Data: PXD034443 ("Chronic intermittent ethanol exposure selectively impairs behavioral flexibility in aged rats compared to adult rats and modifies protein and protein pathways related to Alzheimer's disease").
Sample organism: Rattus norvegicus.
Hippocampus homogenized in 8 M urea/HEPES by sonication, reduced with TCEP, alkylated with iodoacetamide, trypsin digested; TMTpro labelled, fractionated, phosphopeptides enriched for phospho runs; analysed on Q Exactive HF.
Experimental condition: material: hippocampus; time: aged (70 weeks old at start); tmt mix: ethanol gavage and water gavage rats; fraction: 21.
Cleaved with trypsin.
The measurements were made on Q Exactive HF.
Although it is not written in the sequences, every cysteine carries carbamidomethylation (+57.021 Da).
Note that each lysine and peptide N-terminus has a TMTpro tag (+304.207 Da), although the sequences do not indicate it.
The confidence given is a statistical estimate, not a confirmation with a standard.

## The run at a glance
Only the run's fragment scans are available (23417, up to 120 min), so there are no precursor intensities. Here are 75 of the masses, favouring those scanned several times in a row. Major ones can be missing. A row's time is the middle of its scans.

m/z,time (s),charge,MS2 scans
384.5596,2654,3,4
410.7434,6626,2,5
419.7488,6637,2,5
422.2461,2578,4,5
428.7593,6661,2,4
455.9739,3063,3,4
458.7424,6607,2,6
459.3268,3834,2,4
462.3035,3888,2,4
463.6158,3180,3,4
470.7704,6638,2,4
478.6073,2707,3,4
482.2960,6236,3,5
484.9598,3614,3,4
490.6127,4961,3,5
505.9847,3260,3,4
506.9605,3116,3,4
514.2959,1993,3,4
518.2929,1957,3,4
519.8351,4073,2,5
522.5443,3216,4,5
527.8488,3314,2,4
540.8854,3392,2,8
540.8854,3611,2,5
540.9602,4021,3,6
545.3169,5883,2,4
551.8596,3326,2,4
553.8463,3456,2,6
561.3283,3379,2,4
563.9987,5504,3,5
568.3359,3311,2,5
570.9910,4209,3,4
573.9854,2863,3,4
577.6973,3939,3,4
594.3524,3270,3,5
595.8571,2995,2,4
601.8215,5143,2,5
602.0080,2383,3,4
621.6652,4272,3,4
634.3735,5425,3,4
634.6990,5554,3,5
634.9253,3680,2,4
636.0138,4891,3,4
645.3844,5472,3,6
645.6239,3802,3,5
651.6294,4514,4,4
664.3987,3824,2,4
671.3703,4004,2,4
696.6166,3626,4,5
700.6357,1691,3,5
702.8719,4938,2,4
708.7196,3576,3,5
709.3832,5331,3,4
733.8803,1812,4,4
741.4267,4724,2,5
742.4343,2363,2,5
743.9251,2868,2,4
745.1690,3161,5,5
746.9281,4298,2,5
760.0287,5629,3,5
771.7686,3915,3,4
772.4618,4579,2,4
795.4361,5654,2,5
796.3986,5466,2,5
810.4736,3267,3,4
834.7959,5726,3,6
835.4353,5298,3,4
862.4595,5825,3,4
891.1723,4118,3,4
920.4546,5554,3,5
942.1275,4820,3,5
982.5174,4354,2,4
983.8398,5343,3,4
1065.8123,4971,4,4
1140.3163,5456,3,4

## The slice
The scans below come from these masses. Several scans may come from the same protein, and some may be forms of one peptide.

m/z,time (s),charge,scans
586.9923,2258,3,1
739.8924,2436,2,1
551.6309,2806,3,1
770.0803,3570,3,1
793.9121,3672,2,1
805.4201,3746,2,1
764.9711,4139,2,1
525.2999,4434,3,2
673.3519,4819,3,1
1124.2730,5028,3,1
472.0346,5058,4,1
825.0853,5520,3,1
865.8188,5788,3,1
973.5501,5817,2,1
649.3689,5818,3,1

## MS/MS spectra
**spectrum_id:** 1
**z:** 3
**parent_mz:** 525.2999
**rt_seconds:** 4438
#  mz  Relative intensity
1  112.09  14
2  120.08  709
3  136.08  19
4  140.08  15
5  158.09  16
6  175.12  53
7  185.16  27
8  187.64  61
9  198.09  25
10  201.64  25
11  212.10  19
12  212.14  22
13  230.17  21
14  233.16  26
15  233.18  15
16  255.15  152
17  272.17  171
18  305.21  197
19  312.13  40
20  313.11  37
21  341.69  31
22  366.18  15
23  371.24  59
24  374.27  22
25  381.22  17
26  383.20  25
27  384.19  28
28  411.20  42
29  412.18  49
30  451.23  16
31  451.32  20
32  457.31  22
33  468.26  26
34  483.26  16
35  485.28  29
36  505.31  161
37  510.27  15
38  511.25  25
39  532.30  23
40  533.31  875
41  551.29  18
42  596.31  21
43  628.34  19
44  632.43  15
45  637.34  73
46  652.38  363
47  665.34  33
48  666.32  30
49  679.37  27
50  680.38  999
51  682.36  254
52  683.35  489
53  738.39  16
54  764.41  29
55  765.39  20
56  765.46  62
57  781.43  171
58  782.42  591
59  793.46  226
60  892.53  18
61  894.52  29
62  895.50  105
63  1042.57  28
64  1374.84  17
Peak assignments: 112.09 = imm(R-17); 120.08 = imm(F); 158.09 = y1-17; 175.12 = y1; 198.09 = internal NT[-18.0106]; 255.15 = y2-17; 272.17 = y2; 305.21 = whole tag; 312.13 = internal NT[-18.0106]N; 341.69 = y6(2+); 371.24 = y3; 374.27 = a1; 411.20 = internal VNT[-18.0106]N; 468.26 = y4-17; 485.28 = y4; 505.31 = a2; 533.31 = b2; 551.29 = y5-17; 652.38 = a3; 665.34 = y6-17; 680.38 = b3; 682.36 = y6; 764.41 = y7-17; 765.46 = a4; 781.43 = y7; 793.46 = b4; 892.53 = b5; 894.52 = y8
Likeliest peptide: PMFIVNT[-18.0106]NVPR
Match confidence: fairly confident, 90%

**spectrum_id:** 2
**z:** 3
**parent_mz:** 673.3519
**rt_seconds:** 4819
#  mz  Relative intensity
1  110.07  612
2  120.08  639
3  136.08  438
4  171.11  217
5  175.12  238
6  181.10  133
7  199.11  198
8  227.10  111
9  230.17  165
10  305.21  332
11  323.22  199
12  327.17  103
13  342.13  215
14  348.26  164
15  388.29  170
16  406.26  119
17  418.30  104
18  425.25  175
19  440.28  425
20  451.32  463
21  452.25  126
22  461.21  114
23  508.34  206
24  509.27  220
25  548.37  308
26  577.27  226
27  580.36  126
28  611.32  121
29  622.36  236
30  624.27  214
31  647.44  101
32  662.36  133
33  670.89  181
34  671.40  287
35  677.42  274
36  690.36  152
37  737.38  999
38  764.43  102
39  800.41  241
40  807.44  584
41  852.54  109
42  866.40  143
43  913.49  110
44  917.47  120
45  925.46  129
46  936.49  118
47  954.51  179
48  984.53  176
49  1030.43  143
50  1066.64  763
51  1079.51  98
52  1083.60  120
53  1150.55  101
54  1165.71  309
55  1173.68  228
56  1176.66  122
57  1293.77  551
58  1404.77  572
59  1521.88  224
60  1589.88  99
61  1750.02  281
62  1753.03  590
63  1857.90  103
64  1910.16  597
Peak assignments: 110.07 = imm(H); 120.08 = imm(F); 305.21 = whole tag; 327.17 = internal PTQ; 425.25 = y4; 452.25 = b1; 509.27 = b2; 577.27 = internal PVGEHG; 611.32 = y6; 622.36 = b3; 737.38 = b4; 807.44 = y8; 917.47 = b6-18; 936.49 = y9-18; 954.51 = y9
Likeliest peptide: M[+15.9949]GLDPTQFPVGEHGIV with an M+1 precursor
Match confidence: confident, 99%

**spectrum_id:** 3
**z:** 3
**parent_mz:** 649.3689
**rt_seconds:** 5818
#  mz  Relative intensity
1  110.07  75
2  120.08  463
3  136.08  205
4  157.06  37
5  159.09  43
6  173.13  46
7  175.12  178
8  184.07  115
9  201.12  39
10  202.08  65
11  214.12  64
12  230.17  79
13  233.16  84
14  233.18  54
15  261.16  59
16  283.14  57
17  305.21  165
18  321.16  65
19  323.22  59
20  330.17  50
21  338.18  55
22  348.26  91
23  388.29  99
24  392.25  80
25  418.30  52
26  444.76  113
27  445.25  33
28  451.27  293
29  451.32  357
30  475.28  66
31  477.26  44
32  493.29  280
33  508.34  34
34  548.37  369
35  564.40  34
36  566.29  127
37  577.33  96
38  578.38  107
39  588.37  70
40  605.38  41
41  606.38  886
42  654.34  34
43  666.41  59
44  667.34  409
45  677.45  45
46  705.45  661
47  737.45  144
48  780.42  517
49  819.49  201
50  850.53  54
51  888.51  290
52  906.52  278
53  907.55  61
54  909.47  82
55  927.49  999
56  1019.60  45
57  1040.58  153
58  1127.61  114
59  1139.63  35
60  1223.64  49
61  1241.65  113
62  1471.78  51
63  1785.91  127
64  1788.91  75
Peak assignments: 120.08 = imm(F); 136.08 = imm(Y); 173.13 = internal SL-28; 175.12 = y1; 184.07 = internal NS-18; 201.12 = internal SL; 202.08 = internal NS; 214.12 = internal VN; 233.16 = internal LF-28; 261.16 = internal LF; 305.21 = whole tag; 321.16 = y2-17; 330.17 = internal LTD; 338.18 = y2; 392.25 = b1; 451.27 = y3; 475.28 = b2-18; 493.29 = b2; 566.29 = y4; 578.38 = a3; 588.37 = b3-18; 606.38 = b3; 667.34 = y5; 677.45 = a4; 705.45 = b4; 780.42 = y6; 819.49 = b5; 888.51 = b6-18; 906.52 = b6; 927.49 = y7; 1019.60 = b7; 1040.58 = y8; 1127.61 = y9; 1223.64 = y10-18; 1241.65 = y10
Likeliest peptide: STLVNSLFLTDLYR
Match confidence: confident, 99%

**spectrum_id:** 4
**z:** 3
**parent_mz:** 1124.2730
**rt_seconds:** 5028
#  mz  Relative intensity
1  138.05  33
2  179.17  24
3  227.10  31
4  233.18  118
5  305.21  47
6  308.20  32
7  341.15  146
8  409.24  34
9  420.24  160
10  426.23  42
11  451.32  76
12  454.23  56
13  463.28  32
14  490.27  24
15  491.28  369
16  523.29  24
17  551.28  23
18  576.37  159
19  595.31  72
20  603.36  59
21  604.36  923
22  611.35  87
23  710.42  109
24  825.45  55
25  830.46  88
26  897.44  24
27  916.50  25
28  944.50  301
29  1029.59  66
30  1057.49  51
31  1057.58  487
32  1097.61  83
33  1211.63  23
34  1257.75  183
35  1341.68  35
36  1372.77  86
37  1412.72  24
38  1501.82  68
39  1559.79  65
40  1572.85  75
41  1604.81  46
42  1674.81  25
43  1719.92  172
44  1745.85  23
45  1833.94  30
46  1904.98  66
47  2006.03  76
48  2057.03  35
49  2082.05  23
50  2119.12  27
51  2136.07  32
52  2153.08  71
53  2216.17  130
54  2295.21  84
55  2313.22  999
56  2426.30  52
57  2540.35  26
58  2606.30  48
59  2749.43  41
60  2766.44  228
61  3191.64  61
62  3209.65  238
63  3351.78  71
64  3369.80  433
Peak assignments: 227.10 = internal PE; 305.21 = whole tag; 308.20 = internal LPP; 341.15 = internal PEN; 409.24 = internal PPLT; 420.24 = b1; 451.32 = y1; 454.23 = internal IPEN; 463.28 = a2; 491.28 = b2; 551.28 = internal PENLP; 576.37 = a3; 595.31 = internal PPLTAD; 604.36 = b3; 611.35 = y2; 710.42 = y3; 825.45 = y4; 830.46 = b5; 916.50 = a6; 944.50 = b6; 1029.59 = a7; 1057.58 = b7; 1257.75 = y5; 1372.77 = y6; 1501.82 = y7; 1572.85 = y8; 1719.92 = y9; 2749.43 = y19-18
Likeliest peptide: DAIPENLPPLTADFAEDKDVCK
Match confidence: confident, 99%

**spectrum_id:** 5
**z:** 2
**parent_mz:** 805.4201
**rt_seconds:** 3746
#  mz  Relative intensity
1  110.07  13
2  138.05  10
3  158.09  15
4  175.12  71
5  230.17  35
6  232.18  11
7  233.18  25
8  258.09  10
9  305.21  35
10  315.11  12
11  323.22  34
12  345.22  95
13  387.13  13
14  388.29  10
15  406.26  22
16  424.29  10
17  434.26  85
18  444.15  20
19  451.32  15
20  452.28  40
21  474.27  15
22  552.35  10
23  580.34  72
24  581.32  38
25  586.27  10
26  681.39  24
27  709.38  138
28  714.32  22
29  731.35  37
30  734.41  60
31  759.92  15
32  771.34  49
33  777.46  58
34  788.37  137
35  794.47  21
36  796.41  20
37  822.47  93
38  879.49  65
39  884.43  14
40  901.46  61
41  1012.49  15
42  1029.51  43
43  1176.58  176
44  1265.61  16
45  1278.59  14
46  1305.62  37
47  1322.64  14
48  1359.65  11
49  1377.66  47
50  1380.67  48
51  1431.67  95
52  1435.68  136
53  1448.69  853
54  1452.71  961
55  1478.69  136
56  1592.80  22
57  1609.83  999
Peak assignments: 158.09 = y1-17; 175.12 = y1; 305.21 = whole tag; 315.11 = internal GPC; 345.22 = y3; 387.13 = internal PCE; 406.26 = a1; 434.26 = b1; 444.15 = internal GPCE; 474.27 = y4; 581.32 = b2; 681.39 = a3; 709.38 = b3; 714.32 = y6-17; 731.35 = y6; 771.34 = y7-17; 788.37 = y7; 794.47 = a4; 796.41 = p-18(2+); 822.47 = b4; 879.49 = b5; 884.43 = y8-17; 901.46 = y8; 1012.49 = y9-17; 1029.51 = y9; 1176.58 = y10; 1265.61 = b8; 1322.64 = b9; 1609.83 = p
Likeliest peptide: EFQIGPCEGIR
Match confidence: confident, 99%

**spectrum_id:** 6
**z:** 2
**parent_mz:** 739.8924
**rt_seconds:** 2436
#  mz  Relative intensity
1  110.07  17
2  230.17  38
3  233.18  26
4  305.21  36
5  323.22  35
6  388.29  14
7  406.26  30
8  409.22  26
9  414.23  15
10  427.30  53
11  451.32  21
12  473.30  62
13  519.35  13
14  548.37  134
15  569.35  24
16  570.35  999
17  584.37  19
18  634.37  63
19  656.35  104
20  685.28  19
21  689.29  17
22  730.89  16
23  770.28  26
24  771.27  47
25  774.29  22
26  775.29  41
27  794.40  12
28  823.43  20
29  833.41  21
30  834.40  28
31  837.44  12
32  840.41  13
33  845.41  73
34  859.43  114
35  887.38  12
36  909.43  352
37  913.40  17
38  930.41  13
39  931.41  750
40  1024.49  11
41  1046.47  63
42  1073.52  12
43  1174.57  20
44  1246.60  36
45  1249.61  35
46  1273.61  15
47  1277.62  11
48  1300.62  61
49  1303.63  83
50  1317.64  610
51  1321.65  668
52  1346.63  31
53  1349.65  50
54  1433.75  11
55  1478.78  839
Peak assignments: 305.21 = whole tag; 406.26 = b1; 451.32 = y1; 519.35 = b2; 548.37 = y2; 634.37 = b3; 730.89 = p-18(2+); 794.40 = b4; 845.41 = y4; 913.40 = b5-18; 931.41 = b5; 1073.52 = y6; 1478.78 = p
Likeliest peptide: TLDCDPK and a sodium ion in place of a proton (+21.982 Da), position not fixed by the fragments
Match confidence: fairly confident, 90%

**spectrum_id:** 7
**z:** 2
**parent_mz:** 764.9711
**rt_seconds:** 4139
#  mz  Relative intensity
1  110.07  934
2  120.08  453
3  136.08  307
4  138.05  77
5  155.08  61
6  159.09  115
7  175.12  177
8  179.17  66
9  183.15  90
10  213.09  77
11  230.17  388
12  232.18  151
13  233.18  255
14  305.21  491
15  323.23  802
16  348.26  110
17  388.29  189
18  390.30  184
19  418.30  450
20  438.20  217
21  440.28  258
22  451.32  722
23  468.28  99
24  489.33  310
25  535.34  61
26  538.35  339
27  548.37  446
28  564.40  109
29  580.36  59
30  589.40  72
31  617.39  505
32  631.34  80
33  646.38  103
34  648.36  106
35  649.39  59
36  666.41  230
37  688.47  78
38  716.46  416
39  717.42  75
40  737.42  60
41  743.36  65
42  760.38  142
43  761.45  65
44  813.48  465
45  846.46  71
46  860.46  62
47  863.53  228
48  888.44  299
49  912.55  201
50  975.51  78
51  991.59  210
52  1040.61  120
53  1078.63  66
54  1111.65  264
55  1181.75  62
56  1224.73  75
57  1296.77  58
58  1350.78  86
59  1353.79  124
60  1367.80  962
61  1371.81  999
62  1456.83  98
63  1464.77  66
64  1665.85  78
Peak assignments: 120.08 = imm(F); 305.21 = whole tag; 390.30 = a1; 418.30 = b1; 451.32 = y1; 489.33 = b2; 538.35 = y2; 589.40 = a3; 617.39 = b3; 649.39 = y3-17; 666.41 = y3; 688.47 = a4; 716.46 = b4; 813.48 = y4; 863.53 = b5; 912.55 = y5; 991.59 = b6; 1040.61 = y6; 1078.63 = b7; 1111.65 = y7
Likeliest peptide: LAQVFQSK
Match confidence: confident, 99%

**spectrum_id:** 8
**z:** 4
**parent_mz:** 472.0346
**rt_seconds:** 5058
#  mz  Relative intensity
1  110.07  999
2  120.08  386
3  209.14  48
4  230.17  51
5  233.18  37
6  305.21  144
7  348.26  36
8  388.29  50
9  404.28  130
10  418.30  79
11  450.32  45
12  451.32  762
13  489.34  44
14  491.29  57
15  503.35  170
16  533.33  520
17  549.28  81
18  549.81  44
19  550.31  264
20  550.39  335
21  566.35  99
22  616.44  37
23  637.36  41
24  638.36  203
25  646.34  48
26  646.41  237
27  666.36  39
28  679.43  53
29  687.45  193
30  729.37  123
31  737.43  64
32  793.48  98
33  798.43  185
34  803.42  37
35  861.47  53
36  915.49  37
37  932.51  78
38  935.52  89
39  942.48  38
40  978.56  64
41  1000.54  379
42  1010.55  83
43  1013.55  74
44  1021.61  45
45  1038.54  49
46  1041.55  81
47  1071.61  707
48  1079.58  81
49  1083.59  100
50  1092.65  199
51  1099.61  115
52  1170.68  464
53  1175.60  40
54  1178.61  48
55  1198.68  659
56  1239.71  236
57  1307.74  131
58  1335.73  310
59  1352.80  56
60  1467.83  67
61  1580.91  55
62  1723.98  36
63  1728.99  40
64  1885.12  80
Peak assignments: -
Likeliest peptide: none found

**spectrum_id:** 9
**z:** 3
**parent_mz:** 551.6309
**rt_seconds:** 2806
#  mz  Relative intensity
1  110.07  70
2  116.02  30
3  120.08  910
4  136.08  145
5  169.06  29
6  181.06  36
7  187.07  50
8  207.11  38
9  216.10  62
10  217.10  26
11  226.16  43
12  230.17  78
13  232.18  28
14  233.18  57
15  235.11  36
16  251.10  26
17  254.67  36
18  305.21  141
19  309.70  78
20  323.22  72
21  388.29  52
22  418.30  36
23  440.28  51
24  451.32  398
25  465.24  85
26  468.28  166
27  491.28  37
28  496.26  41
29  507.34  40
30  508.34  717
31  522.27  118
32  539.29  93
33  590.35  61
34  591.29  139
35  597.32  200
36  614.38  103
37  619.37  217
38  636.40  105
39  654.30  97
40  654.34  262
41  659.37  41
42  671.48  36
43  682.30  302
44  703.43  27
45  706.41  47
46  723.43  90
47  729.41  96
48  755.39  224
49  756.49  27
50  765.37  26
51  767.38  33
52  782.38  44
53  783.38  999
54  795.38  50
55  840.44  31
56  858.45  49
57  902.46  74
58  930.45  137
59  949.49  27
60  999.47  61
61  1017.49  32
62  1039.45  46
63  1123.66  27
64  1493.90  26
Peak assignments: 120.08 = imm(F); 136.08 = imm(Y); 169.06 = internal EG-18; 187.07 = internal EG; 207.11 = internal FS-28; 216.10 = internal SQ; 217.10 = internal FS-18; 226.16 = y1(2+); 235.11 = internal FS; 254.67 = y2(2+); 305.21 = whole tag; 440.28 = a1; 451.32 = y1; 468.28 = b1; 508.34 = y2; 597.32 = b2; 619.37 = y3-17; 636.40 = y3; 654.34 = b3; 706.41 = y4-17; 723.43 = y4; 755.39 = a4; 765.37 = b4-18; 783.38 = b4; 902.46 = a5; 930.45 = b5; 999.47 = b6-18; 1017.49 = b6
Likeliest peptide: YEGEFSQGK
Match confidence: confident, 99%

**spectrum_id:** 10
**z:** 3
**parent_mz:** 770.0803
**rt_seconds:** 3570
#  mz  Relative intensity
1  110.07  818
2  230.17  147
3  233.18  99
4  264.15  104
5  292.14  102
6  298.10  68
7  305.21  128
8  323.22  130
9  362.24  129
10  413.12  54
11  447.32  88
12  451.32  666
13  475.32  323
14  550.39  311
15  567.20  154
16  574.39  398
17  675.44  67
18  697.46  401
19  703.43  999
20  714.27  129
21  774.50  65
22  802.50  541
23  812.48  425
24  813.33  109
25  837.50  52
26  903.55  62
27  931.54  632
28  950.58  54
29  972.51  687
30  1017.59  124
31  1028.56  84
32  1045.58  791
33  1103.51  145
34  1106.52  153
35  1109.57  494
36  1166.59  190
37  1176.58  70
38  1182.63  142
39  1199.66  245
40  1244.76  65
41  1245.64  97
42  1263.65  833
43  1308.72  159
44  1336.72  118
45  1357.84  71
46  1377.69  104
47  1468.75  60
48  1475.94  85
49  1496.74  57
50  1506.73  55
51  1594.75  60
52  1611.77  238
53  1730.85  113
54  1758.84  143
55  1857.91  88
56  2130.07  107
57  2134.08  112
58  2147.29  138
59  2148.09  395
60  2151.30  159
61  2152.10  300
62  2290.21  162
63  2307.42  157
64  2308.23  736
Peak assignments: 110.07 = imm(H); 292.14 = internal PGH; 298.10 = internal HC; 305.21 = whole tag; 362.24 = b1; 413.12 = internal HCD; 447.32 = a2; 451.32 = y1; 475.32 = b2; 550.39 = y2; 567.20 = internal PGHCD; 574.39 = b3; 675.44 = a4; 697.46 = y3; 703.43 = b4; 714.27 = internal PGHCDF; 774.50 = a5; 802.50 = b5; 812.48 = y4; 903.55 = a6; 931.54 = b6; 972.51 = y5; 1017.59 = a7; 1028.56 = b7-17; 1045.58 = b7; 1109.57 = y6; 1166.59 = y7; 1182.63 = b9-17; 1199.66 = b9; 1245.64 = y8-18; 1263.65 = y8; 1308.72 = a10; 1336.72 = b10; 1377.69 = y9; 1468.75 = a11; 1496.74 = b11; 1506.73 = y10; 1594.75 = b12-17; 1611.77 = b12; 1730.85 = a13; 1758.84 = b13; 1857.91 = b14; 2308.23 = p
Likeliest peptide: GIVEVENPGHCDFVK
Match confidence: confident, 99%

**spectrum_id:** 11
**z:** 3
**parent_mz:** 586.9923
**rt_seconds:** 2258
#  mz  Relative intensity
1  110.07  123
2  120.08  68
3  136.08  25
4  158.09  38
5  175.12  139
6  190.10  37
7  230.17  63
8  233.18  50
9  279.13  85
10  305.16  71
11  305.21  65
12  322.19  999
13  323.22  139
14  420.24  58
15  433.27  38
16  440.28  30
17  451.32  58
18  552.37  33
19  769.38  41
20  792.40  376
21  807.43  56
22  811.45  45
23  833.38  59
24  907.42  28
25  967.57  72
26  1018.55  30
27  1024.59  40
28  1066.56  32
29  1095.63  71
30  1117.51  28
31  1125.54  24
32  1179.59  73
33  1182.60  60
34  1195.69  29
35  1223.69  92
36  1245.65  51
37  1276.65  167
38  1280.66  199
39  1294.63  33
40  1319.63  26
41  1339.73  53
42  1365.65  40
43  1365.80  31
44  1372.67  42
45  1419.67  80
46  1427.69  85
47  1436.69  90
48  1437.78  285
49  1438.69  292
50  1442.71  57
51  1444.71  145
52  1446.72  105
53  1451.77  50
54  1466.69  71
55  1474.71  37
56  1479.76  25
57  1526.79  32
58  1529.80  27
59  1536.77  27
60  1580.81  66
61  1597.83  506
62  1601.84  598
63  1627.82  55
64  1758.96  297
Peak assignments: 120.08 = imm(F); 158.09 = y1-17; 175.12 = y1; 305.16 = y2-17; 305.21 = whole tag; 322.19 = y2; 420.24 = b1; 792.40 = y7; 907.42 = y8; 967.57 = b3; 1024.59 = b4; 1095.63 = b5; 1195.69 = a6; 1223.69 = b6; 1339.73 = y9; 1437.78 = b8; 1758.96 = p
Likeliest peptide: DKDGAQVDFR
Match confidence: confident, 99%

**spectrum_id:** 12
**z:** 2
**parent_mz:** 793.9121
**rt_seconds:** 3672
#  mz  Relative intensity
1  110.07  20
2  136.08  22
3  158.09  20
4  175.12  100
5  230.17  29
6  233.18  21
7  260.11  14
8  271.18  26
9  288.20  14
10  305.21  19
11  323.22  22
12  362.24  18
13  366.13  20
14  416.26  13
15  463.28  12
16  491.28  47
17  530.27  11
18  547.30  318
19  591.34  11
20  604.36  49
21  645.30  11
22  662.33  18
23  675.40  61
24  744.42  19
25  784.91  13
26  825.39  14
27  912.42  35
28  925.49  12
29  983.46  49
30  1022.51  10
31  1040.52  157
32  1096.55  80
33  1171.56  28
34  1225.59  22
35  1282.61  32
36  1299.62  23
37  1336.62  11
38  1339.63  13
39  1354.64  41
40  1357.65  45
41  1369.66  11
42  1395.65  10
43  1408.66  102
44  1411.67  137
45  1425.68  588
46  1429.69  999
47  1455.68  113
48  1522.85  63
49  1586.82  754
Peak assignments: 136.08 = imm(Y); 158.09 = y1-17; 175.12 = y1; 271.18 = y2-17; 288.20 = y2; 305.21 = whole tag; 362.24 = b1; 366.13 = internal SYD; 416.26 = y3; 463.28 = a2; 491.28 = b2; 530.27 = y4-17; 547.30 = y4; 604.36 = b3; 645.30 = y5-17; 662.33 = y5; 675.40 = b4; 744.42 = b5-18; 784.91 = p-18(2+); 825.39 = y6; 912.42 = y7; 925.49 = b6; 983.46 = y8; 1022.51 = b7-18; 1040.52 = b7; 1096.55 = y9; 1171.56 = b8; 1225.59 = y10; 1299.62 = b9; 1586.82 = p
Likeliest peptide: GELASYDMQLR
Match confidence: confident, 99%

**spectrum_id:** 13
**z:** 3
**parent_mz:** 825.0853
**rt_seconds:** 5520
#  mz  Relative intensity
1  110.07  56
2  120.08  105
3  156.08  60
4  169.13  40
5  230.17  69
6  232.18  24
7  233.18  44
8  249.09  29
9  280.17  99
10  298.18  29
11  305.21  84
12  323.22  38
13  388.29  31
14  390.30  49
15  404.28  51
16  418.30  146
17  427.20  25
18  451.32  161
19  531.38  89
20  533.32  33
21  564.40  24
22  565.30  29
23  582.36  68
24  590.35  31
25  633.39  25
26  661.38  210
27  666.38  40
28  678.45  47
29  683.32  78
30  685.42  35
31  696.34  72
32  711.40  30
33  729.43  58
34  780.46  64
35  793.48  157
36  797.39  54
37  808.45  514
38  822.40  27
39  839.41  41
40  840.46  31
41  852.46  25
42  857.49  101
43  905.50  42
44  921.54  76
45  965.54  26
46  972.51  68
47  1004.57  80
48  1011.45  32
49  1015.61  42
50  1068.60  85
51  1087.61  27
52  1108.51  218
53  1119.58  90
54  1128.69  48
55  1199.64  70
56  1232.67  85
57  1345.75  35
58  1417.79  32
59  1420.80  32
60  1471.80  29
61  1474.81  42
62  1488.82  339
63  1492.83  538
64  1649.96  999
Peak assignments: 110.07 = imm(H); 120.08 = imm(F); 156.08 = y1; 280.17 = internal PVT-18; 298.18 = internal PVT; 305.21 = whole tag; 404.28 = b1; 533.32 = b2; 590.35 = b3; 633.39 = a4; 661.38 = b4; 683.32 = y6; 780.46 = a5; 808.45 = b5; 839.41 = y8; 905.50 = b6; 1004.57 = b7; 1011.45 = y10; 1087.61 = b8-18; 1108.51 = y11
Likeliest peptide: VEGAFPVTM[+15.9949]LPGDGVGPELMH
Match confidence: confident, 99%

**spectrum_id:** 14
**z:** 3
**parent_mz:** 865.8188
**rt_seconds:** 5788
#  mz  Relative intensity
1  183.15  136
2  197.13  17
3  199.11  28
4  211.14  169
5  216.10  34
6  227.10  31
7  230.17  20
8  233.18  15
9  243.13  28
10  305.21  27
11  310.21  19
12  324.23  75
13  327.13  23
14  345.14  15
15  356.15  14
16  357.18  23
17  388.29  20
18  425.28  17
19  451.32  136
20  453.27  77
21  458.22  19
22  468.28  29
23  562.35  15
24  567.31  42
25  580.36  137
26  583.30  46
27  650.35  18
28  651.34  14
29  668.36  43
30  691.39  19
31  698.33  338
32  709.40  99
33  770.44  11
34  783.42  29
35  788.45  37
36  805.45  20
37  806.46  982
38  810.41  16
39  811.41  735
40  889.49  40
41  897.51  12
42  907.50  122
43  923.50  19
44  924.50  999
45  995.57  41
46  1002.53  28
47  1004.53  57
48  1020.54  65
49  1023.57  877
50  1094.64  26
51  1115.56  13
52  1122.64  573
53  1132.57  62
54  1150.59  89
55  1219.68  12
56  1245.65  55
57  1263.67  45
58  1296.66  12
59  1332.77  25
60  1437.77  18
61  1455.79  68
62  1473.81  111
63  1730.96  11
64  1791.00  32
Peak assignments: 183.15 = internal PI-28; 197.13 = internal VP; 199.11 = internal TP; 211.14 = internal PI; 216.10 = internal NT; 227.10 = internal PE; 243.13 = internal IE; 305.21 = whole tag; 310.21 = internal VPI; 324.23 = internal PII; 327.13 = internal ENT-18; 345.14 = internal ENT; 356.15 = internal PEE; 357.18 = internal IEN; 451.32 = y1; 453.27 = internal PIIE; 458.22 = internal IENT; 468.28 = b1; 562.35 = y2-18; 567.31 = internal PIIEN; 580.36 = y2; 583.30 = b2; 668.36 = internal PIIENT; 691.39 = y3-18; 698.33 = b3; 709.40 = y3; 783.42 = a4; 788.45 = y4-18; 806.46 = y4; 811.41 = b4; 889.49 = y5-18; 907.50 = y5; 924.50 = b5; 995.57 = a6; 1004.53 = y6-17; 1023.57 = b6; 1094.64 = a7; 1122.64 = b7; 1132.57 = y7-18; 1150.59 = y7; 1219.68 = b8; 1245.65 = y8-18; 1263.67 = y8; 1332.77 = b9; 1455.79 = y10-18; 1473.81 = y10
Likeliest peptide: YDDILVVPIIENTPEEK
Match confidence: confident, 99%

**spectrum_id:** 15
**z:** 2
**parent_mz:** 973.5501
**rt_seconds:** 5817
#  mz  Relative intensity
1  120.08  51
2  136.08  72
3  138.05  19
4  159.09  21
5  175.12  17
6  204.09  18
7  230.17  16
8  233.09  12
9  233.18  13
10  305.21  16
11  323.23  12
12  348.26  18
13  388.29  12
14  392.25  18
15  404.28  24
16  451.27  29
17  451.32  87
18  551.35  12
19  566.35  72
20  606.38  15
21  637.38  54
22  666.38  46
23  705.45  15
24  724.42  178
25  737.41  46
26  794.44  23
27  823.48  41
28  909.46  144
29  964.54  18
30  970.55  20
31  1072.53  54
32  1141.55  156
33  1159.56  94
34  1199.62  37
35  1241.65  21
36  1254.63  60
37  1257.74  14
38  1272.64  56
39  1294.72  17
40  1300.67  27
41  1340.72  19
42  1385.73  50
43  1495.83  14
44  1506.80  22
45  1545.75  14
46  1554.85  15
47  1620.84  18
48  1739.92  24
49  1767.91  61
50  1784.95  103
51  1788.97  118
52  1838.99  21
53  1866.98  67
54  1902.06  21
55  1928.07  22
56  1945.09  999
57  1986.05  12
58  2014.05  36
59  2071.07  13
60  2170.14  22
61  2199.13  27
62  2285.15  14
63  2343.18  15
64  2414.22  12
Same neutral mass as scan 3, at another charge and at about the same time. The peaks in common include that scan's b1, b3, b4, y1, y3 and y10.
Peak assignments: 120.08 = imm(F); 136.08 = imm(Y); 175.12 = y1; 305.21 = whole tag; 392.25 = b1; 451.27 = y3; 606.38 = b3; 705.45 = b4; 964.54 = p-18(2+); 1241.65 = y10; 1340.72 = y11; 1495.83 = b11; 1554.85 = y13
Likeliest peptide: STLVNSLFLTDLYR
Match confidence: fairly confident, 90%

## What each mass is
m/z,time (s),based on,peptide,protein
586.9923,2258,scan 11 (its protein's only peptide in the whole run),DKDGAQVDFR,Rbm6 (rests on one peptide)
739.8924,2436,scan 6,TLDCDPK + a sodium ion in place of a proton (+21.982 Da) (site open),Glul
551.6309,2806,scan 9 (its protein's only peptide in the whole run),YEGEFSQGK,Morn4 (rests on one peptide)
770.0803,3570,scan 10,GIVEVENPGHCDFVK,Septin4
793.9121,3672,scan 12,GELASYDMQLR,Idh3B
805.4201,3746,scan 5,EFQIGPCEGIR,Glul
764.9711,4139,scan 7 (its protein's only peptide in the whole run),LAQVFQSK,Adcy6 (rests on one peptide)
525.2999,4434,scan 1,PMFIVNT[-18.0106]NVPR,Mif
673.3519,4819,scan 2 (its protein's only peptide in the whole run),M[+15.9949]GLDPTQFPVGEHGIV with an M+1 precursor,Apip (rests on one peptide)
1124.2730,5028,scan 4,DAIPENLPPLTADFAEDKDVCK,"ALB of Bos taurus, a contaminant"
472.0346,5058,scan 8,unassigned,-
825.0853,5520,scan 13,VEGAFPVTM[+15.9949]LPGDGVGPELMH,Idh3B
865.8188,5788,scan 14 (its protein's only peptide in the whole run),YDDILVVPIIENTPEEK,Apip (rests on one peptide)
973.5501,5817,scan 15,STLVNSLFLTDLYR,Septin4
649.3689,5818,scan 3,STLVNSLFLTDLYR,Septin4

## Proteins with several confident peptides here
- Scans 2 and 14: 2 peptides of Methylthioribulose-1-phosphate dehydratase (Apip, D3ZUI1). These scans cover residues 154-170 and 226-241 of its 241 residues.
- Scans 3, 10 and 15: 2 peptides of Septin-4 (Septin4, A0A096MJN4). These scans cover residues 139-152 and 349-363 of its 459 residues.
- Scans 5 and 6: 2 peptides of Glutamine synthetase (Glul, P09606). These scans cover residues 46-52 and 203-213 of its 373 residues.
- Scans 12 and 13: 2 peptides of Isocitrate dehydrogenase [NAD] subunit beta, mitochondrial (Idh3B, Q68FX0). These scans cover residues 45-65 and 123-133 of its 385 residues.